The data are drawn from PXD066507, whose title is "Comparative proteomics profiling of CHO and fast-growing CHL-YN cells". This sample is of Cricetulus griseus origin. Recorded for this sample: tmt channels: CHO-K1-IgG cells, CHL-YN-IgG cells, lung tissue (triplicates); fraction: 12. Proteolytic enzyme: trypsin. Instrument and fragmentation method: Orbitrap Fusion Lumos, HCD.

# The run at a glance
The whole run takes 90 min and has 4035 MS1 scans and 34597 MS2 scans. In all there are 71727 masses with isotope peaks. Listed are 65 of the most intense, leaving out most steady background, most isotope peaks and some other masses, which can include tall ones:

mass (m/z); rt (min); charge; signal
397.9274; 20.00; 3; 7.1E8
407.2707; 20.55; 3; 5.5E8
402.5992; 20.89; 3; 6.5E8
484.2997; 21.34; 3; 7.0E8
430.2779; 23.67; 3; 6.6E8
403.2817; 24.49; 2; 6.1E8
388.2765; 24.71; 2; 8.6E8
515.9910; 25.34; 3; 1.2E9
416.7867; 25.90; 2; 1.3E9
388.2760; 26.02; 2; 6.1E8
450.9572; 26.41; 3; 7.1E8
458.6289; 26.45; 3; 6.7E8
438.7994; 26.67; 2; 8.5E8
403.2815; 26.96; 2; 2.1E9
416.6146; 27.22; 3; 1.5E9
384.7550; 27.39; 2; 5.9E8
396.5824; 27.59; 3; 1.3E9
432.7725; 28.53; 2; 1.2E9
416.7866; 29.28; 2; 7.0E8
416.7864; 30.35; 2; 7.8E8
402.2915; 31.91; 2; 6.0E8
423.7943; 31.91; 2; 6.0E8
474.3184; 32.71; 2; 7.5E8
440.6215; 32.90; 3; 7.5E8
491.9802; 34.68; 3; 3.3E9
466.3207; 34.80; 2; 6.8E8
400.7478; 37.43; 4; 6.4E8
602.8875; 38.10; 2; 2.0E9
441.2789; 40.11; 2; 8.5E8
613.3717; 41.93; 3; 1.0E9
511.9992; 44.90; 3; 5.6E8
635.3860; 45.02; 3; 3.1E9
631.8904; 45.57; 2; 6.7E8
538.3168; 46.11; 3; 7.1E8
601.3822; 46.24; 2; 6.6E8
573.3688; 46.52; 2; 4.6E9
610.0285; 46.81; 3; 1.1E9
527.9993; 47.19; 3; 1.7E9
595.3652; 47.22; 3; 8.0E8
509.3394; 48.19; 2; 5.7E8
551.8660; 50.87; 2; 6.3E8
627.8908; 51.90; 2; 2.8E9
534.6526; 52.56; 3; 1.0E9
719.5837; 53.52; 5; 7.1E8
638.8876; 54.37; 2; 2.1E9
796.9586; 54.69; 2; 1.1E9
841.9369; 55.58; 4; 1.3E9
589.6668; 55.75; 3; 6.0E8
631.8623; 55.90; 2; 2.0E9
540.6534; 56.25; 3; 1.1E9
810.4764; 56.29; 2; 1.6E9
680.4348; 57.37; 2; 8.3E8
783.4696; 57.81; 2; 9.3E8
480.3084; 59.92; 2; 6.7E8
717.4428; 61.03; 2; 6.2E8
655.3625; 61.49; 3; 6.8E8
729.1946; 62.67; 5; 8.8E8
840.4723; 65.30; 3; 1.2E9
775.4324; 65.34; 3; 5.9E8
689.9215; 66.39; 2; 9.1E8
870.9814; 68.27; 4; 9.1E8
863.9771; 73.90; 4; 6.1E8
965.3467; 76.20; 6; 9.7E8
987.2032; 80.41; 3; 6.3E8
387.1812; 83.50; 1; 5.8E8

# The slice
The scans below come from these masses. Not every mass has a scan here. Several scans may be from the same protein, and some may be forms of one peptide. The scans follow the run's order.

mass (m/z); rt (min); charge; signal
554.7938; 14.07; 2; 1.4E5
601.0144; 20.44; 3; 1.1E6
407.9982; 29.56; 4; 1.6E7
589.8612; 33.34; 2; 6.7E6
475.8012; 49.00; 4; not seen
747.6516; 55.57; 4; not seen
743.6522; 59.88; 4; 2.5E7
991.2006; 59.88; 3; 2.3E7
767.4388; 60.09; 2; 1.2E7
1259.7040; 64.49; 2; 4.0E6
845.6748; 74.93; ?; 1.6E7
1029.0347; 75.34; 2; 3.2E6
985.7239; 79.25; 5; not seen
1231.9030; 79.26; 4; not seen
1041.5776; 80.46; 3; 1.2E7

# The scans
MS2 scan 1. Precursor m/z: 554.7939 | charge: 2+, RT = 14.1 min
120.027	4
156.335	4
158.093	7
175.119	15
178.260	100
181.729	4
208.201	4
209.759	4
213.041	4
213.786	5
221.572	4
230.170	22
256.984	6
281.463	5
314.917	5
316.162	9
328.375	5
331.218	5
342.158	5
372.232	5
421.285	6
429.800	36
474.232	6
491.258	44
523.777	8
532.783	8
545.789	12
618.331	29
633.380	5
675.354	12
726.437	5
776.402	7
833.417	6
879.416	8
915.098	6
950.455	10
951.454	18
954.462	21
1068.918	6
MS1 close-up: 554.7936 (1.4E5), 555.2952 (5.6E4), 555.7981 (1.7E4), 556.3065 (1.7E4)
Call: (+229.16)-TATDGTGTR
Posterior probability: 90%
Competing matches: none
From: Homeodomain-interacting protein kinase 1 (I79_013082, G3HQI0)
Fragment ions: {"y1-NH3": 158.093, "y1": 175.119, "intact tag": 230.170, "y3-NH3": 316.162, "b1": 331.218, "y5-NH3": 474.232, "y5": 491.258, "p-H2O^2+": 545.789, "b4": 618.331, "b5": 675.354, "b6": 776.402, "b7": 833.417}

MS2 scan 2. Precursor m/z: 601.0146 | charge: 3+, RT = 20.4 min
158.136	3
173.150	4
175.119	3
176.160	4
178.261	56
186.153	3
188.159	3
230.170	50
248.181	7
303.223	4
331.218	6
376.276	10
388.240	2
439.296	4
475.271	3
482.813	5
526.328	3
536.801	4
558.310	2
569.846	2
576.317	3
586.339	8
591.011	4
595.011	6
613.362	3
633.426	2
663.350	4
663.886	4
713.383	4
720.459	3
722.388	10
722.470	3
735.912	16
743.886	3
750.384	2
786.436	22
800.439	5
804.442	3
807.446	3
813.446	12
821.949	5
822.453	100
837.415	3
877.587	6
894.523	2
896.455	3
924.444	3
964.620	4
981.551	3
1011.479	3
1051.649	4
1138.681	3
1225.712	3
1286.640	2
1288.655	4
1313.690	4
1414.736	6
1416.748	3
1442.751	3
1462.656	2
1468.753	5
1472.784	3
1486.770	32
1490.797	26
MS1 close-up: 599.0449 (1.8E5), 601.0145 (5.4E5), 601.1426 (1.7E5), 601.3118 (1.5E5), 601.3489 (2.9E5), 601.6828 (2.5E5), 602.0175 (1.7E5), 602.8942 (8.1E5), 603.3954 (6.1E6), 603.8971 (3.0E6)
Call: (+229.16)-TGSTSSSSSGK(+229.16)K(+229.16)
Posterior probability: 99%
Competing matches: none
From: Echinoderm microtubule associated protein like 1 (A0A8C2MWN8)
Fragment ions: {"intact tag": 230.170, "a1": 303.223, "b1": 331.218, "y1": 376.276, "b2": 388.240, "y4^2+": 439.296, "b3": 475.271, "y5^2+": 482.813, "y6^2+": 526.328, "b4-H2O": 558.310, "y7^2+": 569.846, "b4": 576.317, "p-H2O^3+": 595.011, "y8^2+": 613.362, "b5": 663.350, "y9^2+": 663.886, "b11^2+": 713.383, "a6": 722.388, "y11^2+": 735.912, "b6": 750.384, "b7": 837.415, "y4": 877.587, "a8": 896.455, "b8": 924.444, "y5": 964.620, "b9": 1011.479, "y6": 1051.649, "y7": 1138.681, "y8": 1225.712}

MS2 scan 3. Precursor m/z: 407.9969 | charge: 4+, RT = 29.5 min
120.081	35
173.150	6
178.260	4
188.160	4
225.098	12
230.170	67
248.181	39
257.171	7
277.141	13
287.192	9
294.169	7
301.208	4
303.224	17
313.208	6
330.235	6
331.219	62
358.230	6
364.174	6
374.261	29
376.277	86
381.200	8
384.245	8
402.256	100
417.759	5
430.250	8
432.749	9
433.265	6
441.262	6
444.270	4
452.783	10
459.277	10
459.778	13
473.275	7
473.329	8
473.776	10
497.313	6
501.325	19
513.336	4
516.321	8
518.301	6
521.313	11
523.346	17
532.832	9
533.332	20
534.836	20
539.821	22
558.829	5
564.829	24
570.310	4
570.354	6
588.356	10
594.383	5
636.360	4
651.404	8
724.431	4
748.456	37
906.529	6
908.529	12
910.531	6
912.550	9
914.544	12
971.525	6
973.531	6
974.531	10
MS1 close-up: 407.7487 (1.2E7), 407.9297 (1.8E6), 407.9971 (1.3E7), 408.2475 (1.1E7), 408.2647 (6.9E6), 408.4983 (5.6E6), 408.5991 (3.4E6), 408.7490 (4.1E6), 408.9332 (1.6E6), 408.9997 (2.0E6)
Call: (+229.16)-TAVSHRPGAFK(+229.16)
Posterior probability: 99%
Competing matches: none
From: LOW QUALITY PROTEIN: myeloid-derived growth factor-like (LOC100774469, A0A9J7H385)
Fragment ions: {"immonium F": 120.081, "SH internal": 225.098, "intact tag": 230.170, "HR internal": 294.169, "a1": 303.224, "b1": 331.219, "a2": 374.261, "y1": 376.277, "SHR internal": 381.200, "b2-H2O": 384.245, "b2": 402.256, "b6-NH3^2+": 432.749, "b6^2+": 441.262, "y6-NH3^2+": 444.270, "y6^2+": 452.783, "a3": 473.329, "b3": 501.325, "b8^2+": 518.301, "y7^2+": 521.313, "y2": 523.346, "y8^2+": 564.829, "b4": 588.356, "y3": 594.383, "y4": 651.404, "y5": 748.456}

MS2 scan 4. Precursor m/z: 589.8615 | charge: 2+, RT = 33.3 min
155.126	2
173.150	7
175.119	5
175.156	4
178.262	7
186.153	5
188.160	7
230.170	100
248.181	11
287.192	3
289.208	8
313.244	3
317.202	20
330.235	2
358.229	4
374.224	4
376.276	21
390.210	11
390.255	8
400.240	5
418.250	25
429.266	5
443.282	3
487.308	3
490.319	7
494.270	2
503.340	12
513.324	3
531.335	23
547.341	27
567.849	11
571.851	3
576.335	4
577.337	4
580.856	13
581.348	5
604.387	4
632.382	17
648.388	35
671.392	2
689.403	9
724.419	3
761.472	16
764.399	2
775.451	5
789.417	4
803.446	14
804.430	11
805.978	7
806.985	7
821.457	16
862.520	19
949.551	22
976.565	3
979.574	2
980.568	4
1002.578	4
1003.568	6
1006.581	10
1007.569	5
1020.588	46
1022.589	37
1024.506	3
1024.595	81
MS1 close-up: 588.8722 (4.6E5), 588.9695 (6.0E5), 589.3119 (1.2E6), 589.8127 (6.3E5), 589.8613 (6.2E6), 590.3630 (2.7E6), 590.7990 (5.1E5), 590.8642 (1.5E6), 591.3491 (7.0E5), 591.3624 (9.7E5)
Call: (+229.16)-STLTGNK(+229.16)
Posterior probability: 99%
Competing matches: none
From: Ribosome biogenesis protein WDR12 (Wdr12, G3GYV4)
Fragment ions: {"intact tag": 230.170, "a1": 289.208, "b1": 317.202, "y1": 376.276, "a2": 390.255, "b2-H2O": 400.240, "b2": 418.250, "y2": 490.319, "a3": 503.340, "b3-H2O": 513.324, "b3": 531.335, "y3": 547.341, "p-H2O^2+": 580.856, "p-NH3^2+": 581.348, "a4": 604.387, "b4": 632.382, "y4": 648.388, "b5-H2O": 671.392, "b5": 689.403, "y5": 761.472, "a6": 775.451, "b6": 803.446, "y6": 862.520}

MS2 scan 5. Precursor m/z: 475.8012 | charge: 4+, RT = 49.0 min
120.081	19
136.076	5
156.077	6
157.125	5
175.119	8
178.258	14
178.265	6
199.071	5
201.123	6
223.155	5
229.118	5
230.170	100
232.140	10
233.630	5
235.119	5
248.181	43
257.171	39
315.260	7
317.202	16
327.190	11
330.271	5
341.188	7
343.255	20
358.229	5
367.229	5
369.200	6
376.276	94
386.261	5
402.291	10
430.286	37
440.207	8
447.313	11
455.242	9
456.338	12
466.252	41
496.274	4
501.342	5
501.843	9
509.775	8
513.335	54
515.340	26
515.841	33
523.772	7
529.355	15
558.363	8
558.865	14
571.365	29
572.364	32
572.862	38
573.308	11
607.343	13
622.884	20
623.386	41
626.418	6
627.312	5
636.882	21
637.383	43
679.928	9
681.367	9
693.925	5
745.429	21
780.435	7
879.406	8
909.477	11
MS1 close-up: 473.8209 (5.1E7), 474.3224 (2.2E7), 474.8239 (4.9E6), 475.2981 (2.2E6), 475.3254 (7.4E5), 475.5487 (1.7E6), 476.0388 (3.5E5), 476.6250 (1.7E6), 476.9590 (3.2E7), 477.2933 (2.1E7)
Call: (+229.16)-LLDTK(+229.16)NELHK(+229.16) isolated at M+2
Posterior probability: 99%
Competing matches: none
From: Ribosome biogenesis protein WDR12 (Wdr12, G3GYV4)
Fragment ions: {"intact tag": 230.170, "y2^2+": 257.171, "a1": 315.260, "b1": 343.255, "y1": 376.276, "b2": 456.338, "y2": 513.335, "b5^2+": 515.340, "b5^2+ iso1": 515.841, "b3": 571.365, "b6^2+": 572.364, "b6^2+ iso1": 572.862, "y3": 626.418, "b7^2+": 636.882, "b7^2+ iso1": 637.383}

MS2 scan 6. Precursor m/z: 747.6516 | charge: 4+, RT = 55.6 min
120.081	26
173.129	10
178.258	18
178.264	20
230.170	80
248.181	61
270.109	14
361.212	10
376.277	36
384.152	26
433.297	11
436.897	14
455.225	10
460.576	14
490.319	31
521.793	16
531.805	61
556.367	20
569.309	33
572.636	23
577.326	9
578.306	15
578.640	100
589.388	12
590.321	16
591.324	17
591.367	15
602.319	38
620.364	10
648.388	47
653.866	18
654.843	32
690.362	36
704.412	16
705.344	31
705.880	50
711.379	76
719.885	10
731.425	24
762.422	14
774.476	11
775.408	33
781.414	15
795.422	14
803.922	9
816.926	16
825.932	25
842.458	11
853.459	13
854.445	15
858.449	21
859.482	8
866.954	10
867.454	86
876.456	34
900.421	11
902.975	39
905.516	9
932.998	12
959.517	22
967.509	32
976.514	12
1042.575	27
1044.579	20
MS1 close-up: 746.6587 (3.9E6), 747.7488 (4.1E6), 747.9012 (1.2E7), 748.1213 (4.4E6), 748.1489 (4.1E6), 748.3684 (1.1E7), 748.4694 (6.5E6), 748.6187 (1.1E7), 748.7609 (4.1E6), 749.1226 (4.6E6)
Call: (+229.16)-MQTDK(+229.16)PFDQTTISLQM(+15.99)GTNK(+229.16)
Posterior probability: 99%
Competing matches: none
From: Calponin (Cnn3, A0A3L7IED2)
Fragment ions: {"immonium F": 120.081, "intact tag": 230.170, "b1": 361.212, "y1": 376.277, "y2": 490.319, "b5^2+": 531.805, "b3": 590.321, "y3": 591.367, "y4": 648.388, "b7^2+": 653.866, "b4": 705.344, "b8^2+": 711.379, "y5-CH4SO": 731.425, "b9^2+": 775.408, "y5": 795.422, "b10-H2O^2+": 816.926, "b10^2+": 825.932, "y6-CH4SO": 859.482, "b11-H2O^2+": 867.454, "b11^2+": 876.456, "b12^2+": 932.998, "b13-H2O^2+": 967.509, "b13^2+": 976.514}

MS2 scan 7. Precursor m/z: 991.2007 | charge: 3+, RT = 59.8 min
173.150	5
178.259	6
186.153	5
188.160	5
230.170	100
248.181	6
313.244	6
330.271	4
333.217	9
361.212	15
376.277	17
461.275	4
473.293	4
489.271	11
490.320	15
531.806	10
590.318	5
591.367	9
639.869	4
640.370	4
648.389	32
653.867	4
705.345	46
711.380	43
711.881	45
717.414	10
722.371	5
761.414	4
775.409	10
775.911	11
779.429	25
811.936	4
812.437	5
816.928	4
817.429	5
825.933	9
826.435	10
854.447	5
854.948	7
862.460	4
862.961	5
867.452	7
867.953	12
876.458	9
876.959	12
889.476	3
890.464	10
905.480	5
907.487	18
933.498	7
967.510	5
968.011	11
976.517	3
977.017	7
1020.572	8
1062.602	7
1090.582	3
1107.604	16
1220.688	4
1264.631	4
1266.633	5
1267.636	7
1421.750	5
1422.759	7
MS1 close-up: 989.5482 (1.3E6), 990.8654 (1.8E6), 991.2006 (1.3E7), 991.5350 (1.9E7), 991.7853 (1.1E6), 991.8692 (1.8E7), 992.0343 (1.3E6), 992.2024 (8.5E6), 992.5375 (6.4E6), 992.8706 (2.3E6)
Against scan 6, the neutral mass is about 16.00 Da lighter. The peaks in common include scan 6's b9^2+, b10^2+, b11^2+, b13^2+, y1, y2, y3 and y4. Moved by the same mass: scan 6's y5 to 779.429.
Call: (+229.16)-MQTDK(+229.16)PFDQTTISLQMGTNK(+229.16)
Posterior probability: 99%
Competing matches: none
From: Calponin (Cnn3, A0A3L7IED2)
Fragment ions: {"intact tag": 230.170, "a1": 333.217, "b1": 361.212, "y1": 376.277, "a2": 461.275, "y2-NH3": 473.293, "b2": 489.271, "y2": 490.320, "b5^2+": 531.806, "b3": 590.318, "y3": 591.367, "y4": 648.389, "b7^2+": 653.867, "b4": 705.345, "b8^2+": 711.380, "b8^2+ iso1": 711.881, "DK(+229.16)PF internal": 717.414, "y5-H2O": 761.414, "b9^2+": 775.409, "b9^2+ iso1": 775.911, "y5": 779.429, "b10-H2O^2+": 816.928, "b10-H2O^2+ iso1": 817.429, "b10^2+": 825.933, "b10^2+ iso1": 826.435, "b11-H2O^2+": 867.452, "b11-H2O^2+ iso1": 867.953, "b11^2+": 876.458, "b11^2+ iso1": 876.959, "y6-H2O": 889.476, "y6-NH3": 890.464, "y6": 907.487, "b13-H2O^2+": 967.510, "b13-H2O^2+ iso1": 968.011, "b13^2+": 976.517, "b13^2+ iso1": 977.017, "y7": 1020.572, "b5": 1062.602, "y8-NH3": 1090.582, "y8": 1107.604, "y9": 1220.688, "b8": 1421.750, "b8 iso1": 1422.759}

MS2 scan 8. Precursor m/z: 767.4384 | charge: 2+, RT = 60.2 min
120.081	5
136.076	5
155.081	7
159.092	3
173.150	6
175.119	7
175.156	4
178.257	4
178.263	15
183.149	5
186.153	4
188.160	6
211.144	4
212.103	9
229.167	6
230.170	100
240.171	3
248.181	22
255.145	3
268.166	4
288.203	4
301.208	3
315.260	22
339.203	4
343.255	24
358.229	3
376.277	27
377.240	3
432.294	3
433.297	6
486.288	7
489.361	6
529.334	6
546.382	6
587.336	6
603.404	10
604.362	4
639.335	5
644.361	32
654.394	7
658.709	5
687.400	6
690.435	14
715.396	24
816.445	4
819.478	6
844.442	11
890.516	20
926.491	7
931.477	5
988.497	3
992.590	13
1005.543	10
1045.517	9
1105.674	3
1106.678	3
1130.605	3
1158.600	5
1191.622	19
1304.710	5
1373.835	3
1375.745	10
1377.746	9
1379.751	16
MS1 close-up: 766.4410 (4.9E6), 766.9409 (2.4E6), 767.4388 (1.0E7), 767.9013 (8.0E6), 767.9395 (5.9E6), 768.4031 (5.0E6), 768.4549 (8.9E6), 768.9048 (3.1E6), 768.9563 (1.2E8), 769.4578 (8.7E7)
Call: (+229.16)-IWDAESGGLK(+229.16)
Posterior probability: 99%
Competing matches: none
From: Ribosome biogenesis protein WDR12 (Wdr12, G3GYV4)
Fragment ions: {"immonium W": 159.092, "intact tag": 230.170, "a1": 315.260, "b1": 343.255, "y1": 376.277, "y2": 489.361, "b2": 529.334, "y3": 546.382, "y4": 603.404, "b3": 644.361, "a4": 687.400, "y5": 690.435, "b4": 715.396, "a5": 816.445, "y6": 819.478, "b5": 844.442, "y7": 890.516, "b6": 931.477, "b7": 988.497, "y8": 1005.543, "b8": 1045.517, "a9": 1130.605, "b9": 1158.600, "y9": 1191.622}

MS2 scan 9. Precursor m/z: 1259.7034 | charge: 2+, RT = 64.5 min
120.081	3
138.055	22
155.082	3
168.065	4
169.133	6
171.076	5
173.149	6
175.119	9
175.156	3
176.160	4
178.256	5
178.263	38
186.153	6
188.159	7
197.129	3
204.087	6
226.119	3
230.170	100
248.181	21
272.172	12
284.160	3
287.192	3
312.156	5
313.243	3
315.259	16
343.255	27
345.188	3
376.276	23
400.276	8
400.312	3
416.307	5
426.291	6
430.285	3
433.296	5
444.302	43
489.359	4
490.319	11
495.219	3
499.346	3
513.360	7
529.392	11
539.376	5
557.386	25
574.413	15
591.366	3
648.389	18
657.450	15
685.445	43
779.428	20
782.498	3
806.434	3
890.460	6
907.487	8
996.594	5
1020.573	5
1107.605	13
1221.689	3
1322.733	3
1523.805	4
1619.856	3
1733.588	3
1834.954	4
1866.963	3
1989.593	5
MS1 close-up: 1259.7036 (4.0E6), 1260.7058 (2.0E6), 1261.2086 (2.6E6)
Call: (+229.16)-LTLQPVDNSTISLQMGTNK(+229.16)
Posterior probability: 99%
Competing matches: none
From: Calponin (Cnn3, A0A3L7IED2)
Fragment ions: {"PV-CO internal": 169.133, "PV internal": 197.129, "QP internal": 226.119, "intact tag": 230.170, "PVD internal": 312.156, "a1": 315.259, "b1": 343.255, "y1": 376.276, "a2": 416.307, "b2-H2O": 426.291, "b2": 444.302, "y2": 490.319, "a3": 529.392, "b3-H2O": 539.376, "b3": 557.386, "y3": 591.366, "y4": 648.389, "a4": 657.450, "b4": 685.445, "y5": 779.428, "b5": 782.498, "y6-NH3": 890.460, "y6": 907.487, "b7": 996.594, "y7": 1020.573, "y8": 1107.605}

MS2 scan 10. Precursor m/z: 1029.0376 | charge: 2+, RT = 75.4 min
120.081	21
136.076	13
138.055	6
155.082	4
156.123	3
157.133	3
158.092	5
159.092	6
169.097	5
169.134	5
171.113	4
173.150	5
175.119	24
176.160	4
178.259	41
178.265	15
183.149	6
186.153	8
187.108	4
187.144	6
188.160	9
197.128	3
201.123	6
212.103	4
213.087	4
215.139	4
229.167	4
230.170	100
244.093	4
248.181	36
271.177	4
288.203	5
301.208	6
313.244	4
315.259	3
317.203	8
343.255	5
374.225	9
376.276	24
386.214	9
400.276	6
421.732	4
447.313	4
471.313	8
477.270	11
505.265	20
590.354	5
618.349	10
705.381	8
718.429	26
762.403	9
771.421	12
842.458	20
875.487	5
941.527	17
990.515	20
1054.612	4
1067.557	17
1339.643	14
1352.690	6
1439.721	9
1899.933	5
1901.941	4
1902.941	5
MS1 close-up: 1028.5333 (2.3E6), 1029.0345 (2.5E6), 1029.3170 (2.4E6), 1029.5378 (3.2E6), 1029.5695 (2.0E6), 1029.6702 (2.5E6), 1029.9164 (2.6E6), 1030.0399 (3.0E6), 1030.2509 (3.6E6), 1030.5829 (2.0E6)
Call: (+229.16)-SGMISGLDFSDVMVTIR
Posterior probability: 99%
Competing matches: none
From: Calcium-binding mitochondrial carrier protein Aralar1 isoform X2 (Slc25a12, A0A8C2LM56)
Fragment ions: {"immonium F": 120.081, "y1-NH3": 158.092, "y1": 175.119, "intact tag": 230.170, "y2-NH3": 271.177, "y2": 288.203, "b1": 317.203, "b2": 374.225, "a3": 477.270, "b3": 505.265, "a4": 590.354, "b4": 618.349, "b5": 705.381, "y6": 718.429, "b6": 762.403, "b7": 875.487, "b8": 990.515, "y9": 1067.557, "b11": 1339.643, "y12": 1352.690, "y13": 1439.721}

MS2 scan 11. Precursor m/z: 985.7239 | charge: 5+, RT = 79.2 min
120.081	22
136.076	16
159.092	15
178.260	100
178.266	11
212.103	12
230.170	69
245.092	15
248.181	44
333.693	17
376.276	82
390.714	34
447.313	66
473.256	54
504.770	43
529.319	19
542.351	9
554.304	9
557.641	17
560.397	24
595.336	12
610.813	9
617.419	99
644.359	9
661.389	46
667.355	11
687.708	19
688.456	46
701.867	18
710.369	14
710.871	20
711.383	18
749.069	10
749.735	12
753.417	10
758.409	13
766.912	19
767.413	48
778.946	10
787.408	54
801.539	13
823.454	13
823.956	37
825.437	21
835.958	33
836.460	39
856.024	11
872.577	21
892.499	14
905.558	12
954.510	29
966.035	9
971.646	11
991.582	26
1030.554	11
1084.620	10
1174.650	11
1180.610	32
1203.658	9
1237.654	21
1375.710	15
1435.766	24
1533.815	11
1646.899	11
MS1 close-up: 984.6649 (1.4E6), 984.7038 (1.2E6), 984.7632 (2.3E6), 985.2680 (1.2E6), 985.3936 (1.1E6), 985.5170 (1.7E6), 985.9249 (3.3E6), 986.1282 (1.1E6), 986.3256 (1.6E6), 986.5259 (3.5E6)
Call: (+229.16)-AIQAYGMK(+229.16)PHDIFEANDLFEN(+0.98)GNM(+15.99)TQVQTTLVALAGLAK(+229.16)
Posterior probability: 60%
Competing matches: (+229.16)-AIQAYGMK(+229.16)PHDIFEANDLFENGN(+0.98)M(+15.99)TQVQTTLVALAGLAK(+229.16), 10%; (+229.16)-AIQAYGMK(+229.16)PHDIFEAN(+0.98)DLFENGNM(+15.99)TQVQTTLVALAGLAK(+229.16), 10%
From: Calponin (Cnn3, A0A3L7IED2), if the peptide is right
Fragment ions for the leading candidate: {"immonium F": 120.081, "immonium Y": 136.076, "intact tag": 230.170, "y1": 376.276, "y2": 447.313, "b3": 542.351, "b11^3+": 557.641, "y3": 560.397, "b12^3+": 595.336, "y4": 617.419, "b13^3+": 644.359, "b8^2+": 661.389, "y5": 688.456, "b16^3+": 749.069, "b17^3+": 787.408, "y6": 801.539, "b11^2+": 835.958, "b11^2+ iso1": 836.460, "y7": 872.577, "b12^2+": 892.499, "b13^2+": 966.035, "y8": 971.646, "b14^2+": 1030.554, "b17^2+": 1180.610}

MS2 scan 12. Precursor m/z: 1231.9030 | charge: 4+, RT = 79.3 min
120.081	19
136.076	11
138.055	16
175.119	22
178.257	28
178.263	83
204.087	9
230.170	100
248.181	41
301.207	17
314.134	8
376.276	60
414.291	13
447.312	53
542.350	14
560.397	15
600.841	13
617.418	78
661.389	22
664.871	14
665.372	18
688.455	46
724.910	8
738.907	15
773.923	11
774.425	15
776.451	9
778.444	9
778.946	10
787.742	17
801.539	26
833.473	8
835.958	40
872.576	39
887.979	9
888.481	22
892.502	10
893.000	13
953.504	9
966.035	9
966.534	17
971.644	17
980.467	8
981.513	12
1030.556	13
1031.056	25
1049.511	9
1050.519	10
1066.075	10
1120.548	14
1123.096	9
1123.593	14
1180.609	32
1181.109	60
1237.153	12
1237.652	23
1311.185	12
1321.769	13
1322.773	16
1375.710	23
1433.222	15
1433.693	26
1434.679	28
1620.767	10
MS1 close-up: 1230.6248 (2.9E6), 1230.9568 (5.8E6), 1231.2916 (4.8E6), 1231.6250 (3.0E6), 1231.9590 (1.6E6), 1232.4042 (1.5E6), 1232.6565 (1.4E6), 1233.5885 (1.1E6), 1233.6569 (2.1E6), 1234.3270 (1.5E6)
Call: (+229.16)-AIQAYGMK(+229.16)PHDIFEANDLFEN(+0.98)GNM(+15.99)TQVQTTLVALAGLAK(+229.16)
Posterior probability: 45%
Competing matches: (+229.16)-AIQAYGMK(+229.16)PHDIFEAN(+0.98)DLFENGNM(+15.99)TQVQTTLVALAGLAK(+229.16), 35%; (+229.16)-AIQAYGMK(+229.16)PHDIFEANDLFENGN(+0.98)M(+15.99)TQVQTTLVALAGLAK(+229.16), 10%
Localization is not certain.
From: Calponin (Cnn3, A0A3L7IED2)
Fragment ions for the leading candidate: {"immonium F": 120.081, "immonium Y": 136.076, "intact tag": 230.170, "b1": 301.207, "y1": 376.276, "b2": 414.291, "y2": 447.312, "b3": 542.350, "y3": 560.397, "y4": 617.418, "b8^2+": 661.389, "y5": 688.455, "b5": 776.451, "b10^2+": 778.444, "b10^2+ iso1": 778.946, "y6": 801.539, "b6": 833.473, "b11^2+": 835.958, "y7": 872.576, "b12^2+": 892.502, "b12^2+ iso1": 893.000, "b13^2+": 966.035, "b13^2+ iso1": 966.534, "y8": 971.644, "b14^2+": 1030.556, "b14^2+ iso1": 1031.056, "b15^2+": 1066.075, "b16^2+": 1123.096, "b16^2+ iso1": 1123.593, "b17^2+": 1180.609, "b17^2+ iso1": 1181.109, "b18^2+": 1237.153, "b18^2+ iso1": 1237.652, "b8": 1321.769, "b8 iso1": 1322.773}

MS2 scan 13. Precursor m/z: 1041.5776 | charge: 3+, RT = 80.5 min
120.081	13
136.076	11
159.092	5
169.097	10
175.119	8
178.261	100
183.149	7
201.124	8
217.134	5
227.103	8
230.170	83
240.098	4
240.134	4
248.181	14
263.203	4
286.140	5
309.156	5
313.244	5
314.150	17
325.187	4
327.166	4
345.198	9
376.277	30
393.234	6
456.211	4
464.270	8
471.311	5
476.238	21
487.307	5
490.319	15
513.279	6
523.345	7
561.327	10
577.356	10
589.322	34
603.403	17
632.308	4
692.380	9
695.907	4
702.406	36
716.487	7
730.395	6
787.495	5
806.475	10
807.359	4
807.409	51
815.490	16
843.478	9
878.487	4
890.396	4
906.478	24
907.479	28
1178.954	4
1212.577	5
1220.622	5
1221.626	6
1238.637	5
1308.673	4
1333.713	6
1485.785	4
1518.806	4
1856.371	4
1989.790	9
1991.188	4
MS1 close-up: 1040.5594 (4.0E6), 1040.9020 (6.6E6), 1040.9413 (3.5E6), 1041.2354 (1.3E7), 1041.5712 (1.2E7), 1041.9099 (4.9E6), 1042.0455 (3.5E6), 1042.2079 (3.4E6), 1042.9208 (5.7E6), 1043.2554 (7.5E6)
Call: (+229.16)-YAIDDVPFSIPAASEVADLSNIINK(+229.16) isolated at M+2
Posterior probability: 85%
Competing matches: none
From: Ribosome biogenesis protein WDR12 (Wdr12, G3GYV4)
Fragment ions: {"immonium F": 120.081, "immonium Y": 136.076, "intact tag": 230.170, "PAA internal": 240.134, "VAD internal": 286.140, "PAAS internal": 327.166, "y1": 376.277, "b1": 393.234, "PAASE internal": 456.211, "b2": 464.270, "y2": 490.319, "b3": 577.356, "y3": 603.403, "b4": 692.380, "y4": 716.487, "b5": 807.409, "a6": 878.487, "b6": 906.478, "b6 iso1": 907.479, "b12": 1518.806}

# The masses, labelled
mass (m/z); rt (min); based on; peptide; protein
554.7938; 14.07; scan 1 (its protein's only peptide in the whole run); (+229.16)-TATDGTGTR; Homeodomain-interacting protein kinase 1 (G3HQI0) (rests on one peptide)
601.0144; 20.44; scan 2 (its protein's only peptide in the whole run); (+229.16)-TGSTSSSSSGK(+229.16)K(+229.16); Echinoderm microtubule associated protein like 1 (A0A8C2MWN8) (rests on one peptide)
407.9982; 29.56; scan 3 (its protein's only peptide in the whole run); (+229.16)-TAVSHRPGAFK(+229.16); LOW QUALITY PROTEIN: myeloid-derived growth factor-like (A0A9J7H385) (rests on one peptide)
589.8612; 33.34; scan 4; (+229.16)-STLTGNK(+229.16); Wdr12
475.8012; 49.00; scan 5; (+229.16)-LLDTK(+229.16)NELHK(+229.16) isolated at M+2; Wdr12
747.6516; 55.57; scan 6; (+229.16)-MQTDK(+229.16)PFDQTTISLQM(+15.99)GTNK(+229.16); Cnn3
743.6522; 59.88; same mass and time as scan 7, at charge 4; (+229.16)-MQTDK(+229.16)PFDQTTISLQMGTNK(+229.16); Cnn3
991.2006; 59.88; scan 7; (+229.16)-MQTDK(+229.16)PFDQTTISLQMGTNK(+229.16); Cnn3
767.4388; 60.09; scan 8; (+229.16)-IWDAESGGLK(+229.16); Wdr12
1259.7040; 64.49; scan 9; (+229.16)-LTLQPVDNSTISLQMGTNK(+229.16); Cnn3
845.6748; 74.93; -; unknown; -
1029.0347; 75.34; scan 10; (+229.16)-SGMISGLDFSDVMVTIR; Slc25a12
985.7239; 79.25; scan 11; (+229.16)-AIQAYGMK(+229.16)PHDIFEANDLFEN(+0.98)GNM(+15.99)TQVQTTLVALAGLAK(+229.16) (uncertain); Cnn3, if the peptide is right
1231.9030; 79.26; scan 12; (+229.16)-AIQAYGMK(+229.16)PHDIFEANDLFEN(+0.98)GNM(+15.99)TQVQTTLVALAGLAK(+229.16) (site uncertain); Cnn3
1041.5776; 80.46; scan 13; (+229.16)-YAIDDVPFSIPAASEVADLSNIINK(+229.16) isolated at M+2; Wdr12

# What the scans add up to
- Scans 4, 5, 8 and 13: 4 peptides of Ribosome biogenesis protein WDR12 (Wdr12, G3GYV4). These scans cover residues 15-49 and 282-298 of its 423 residues.
- Scans 6, 7, 9 and 12: 3 peptides of Calponin (Cnn3, A0A3L7IED2). These scans cover residues 92-130, 193-212 and 233-251 of its 330 residues. Scan 11 may belong here too.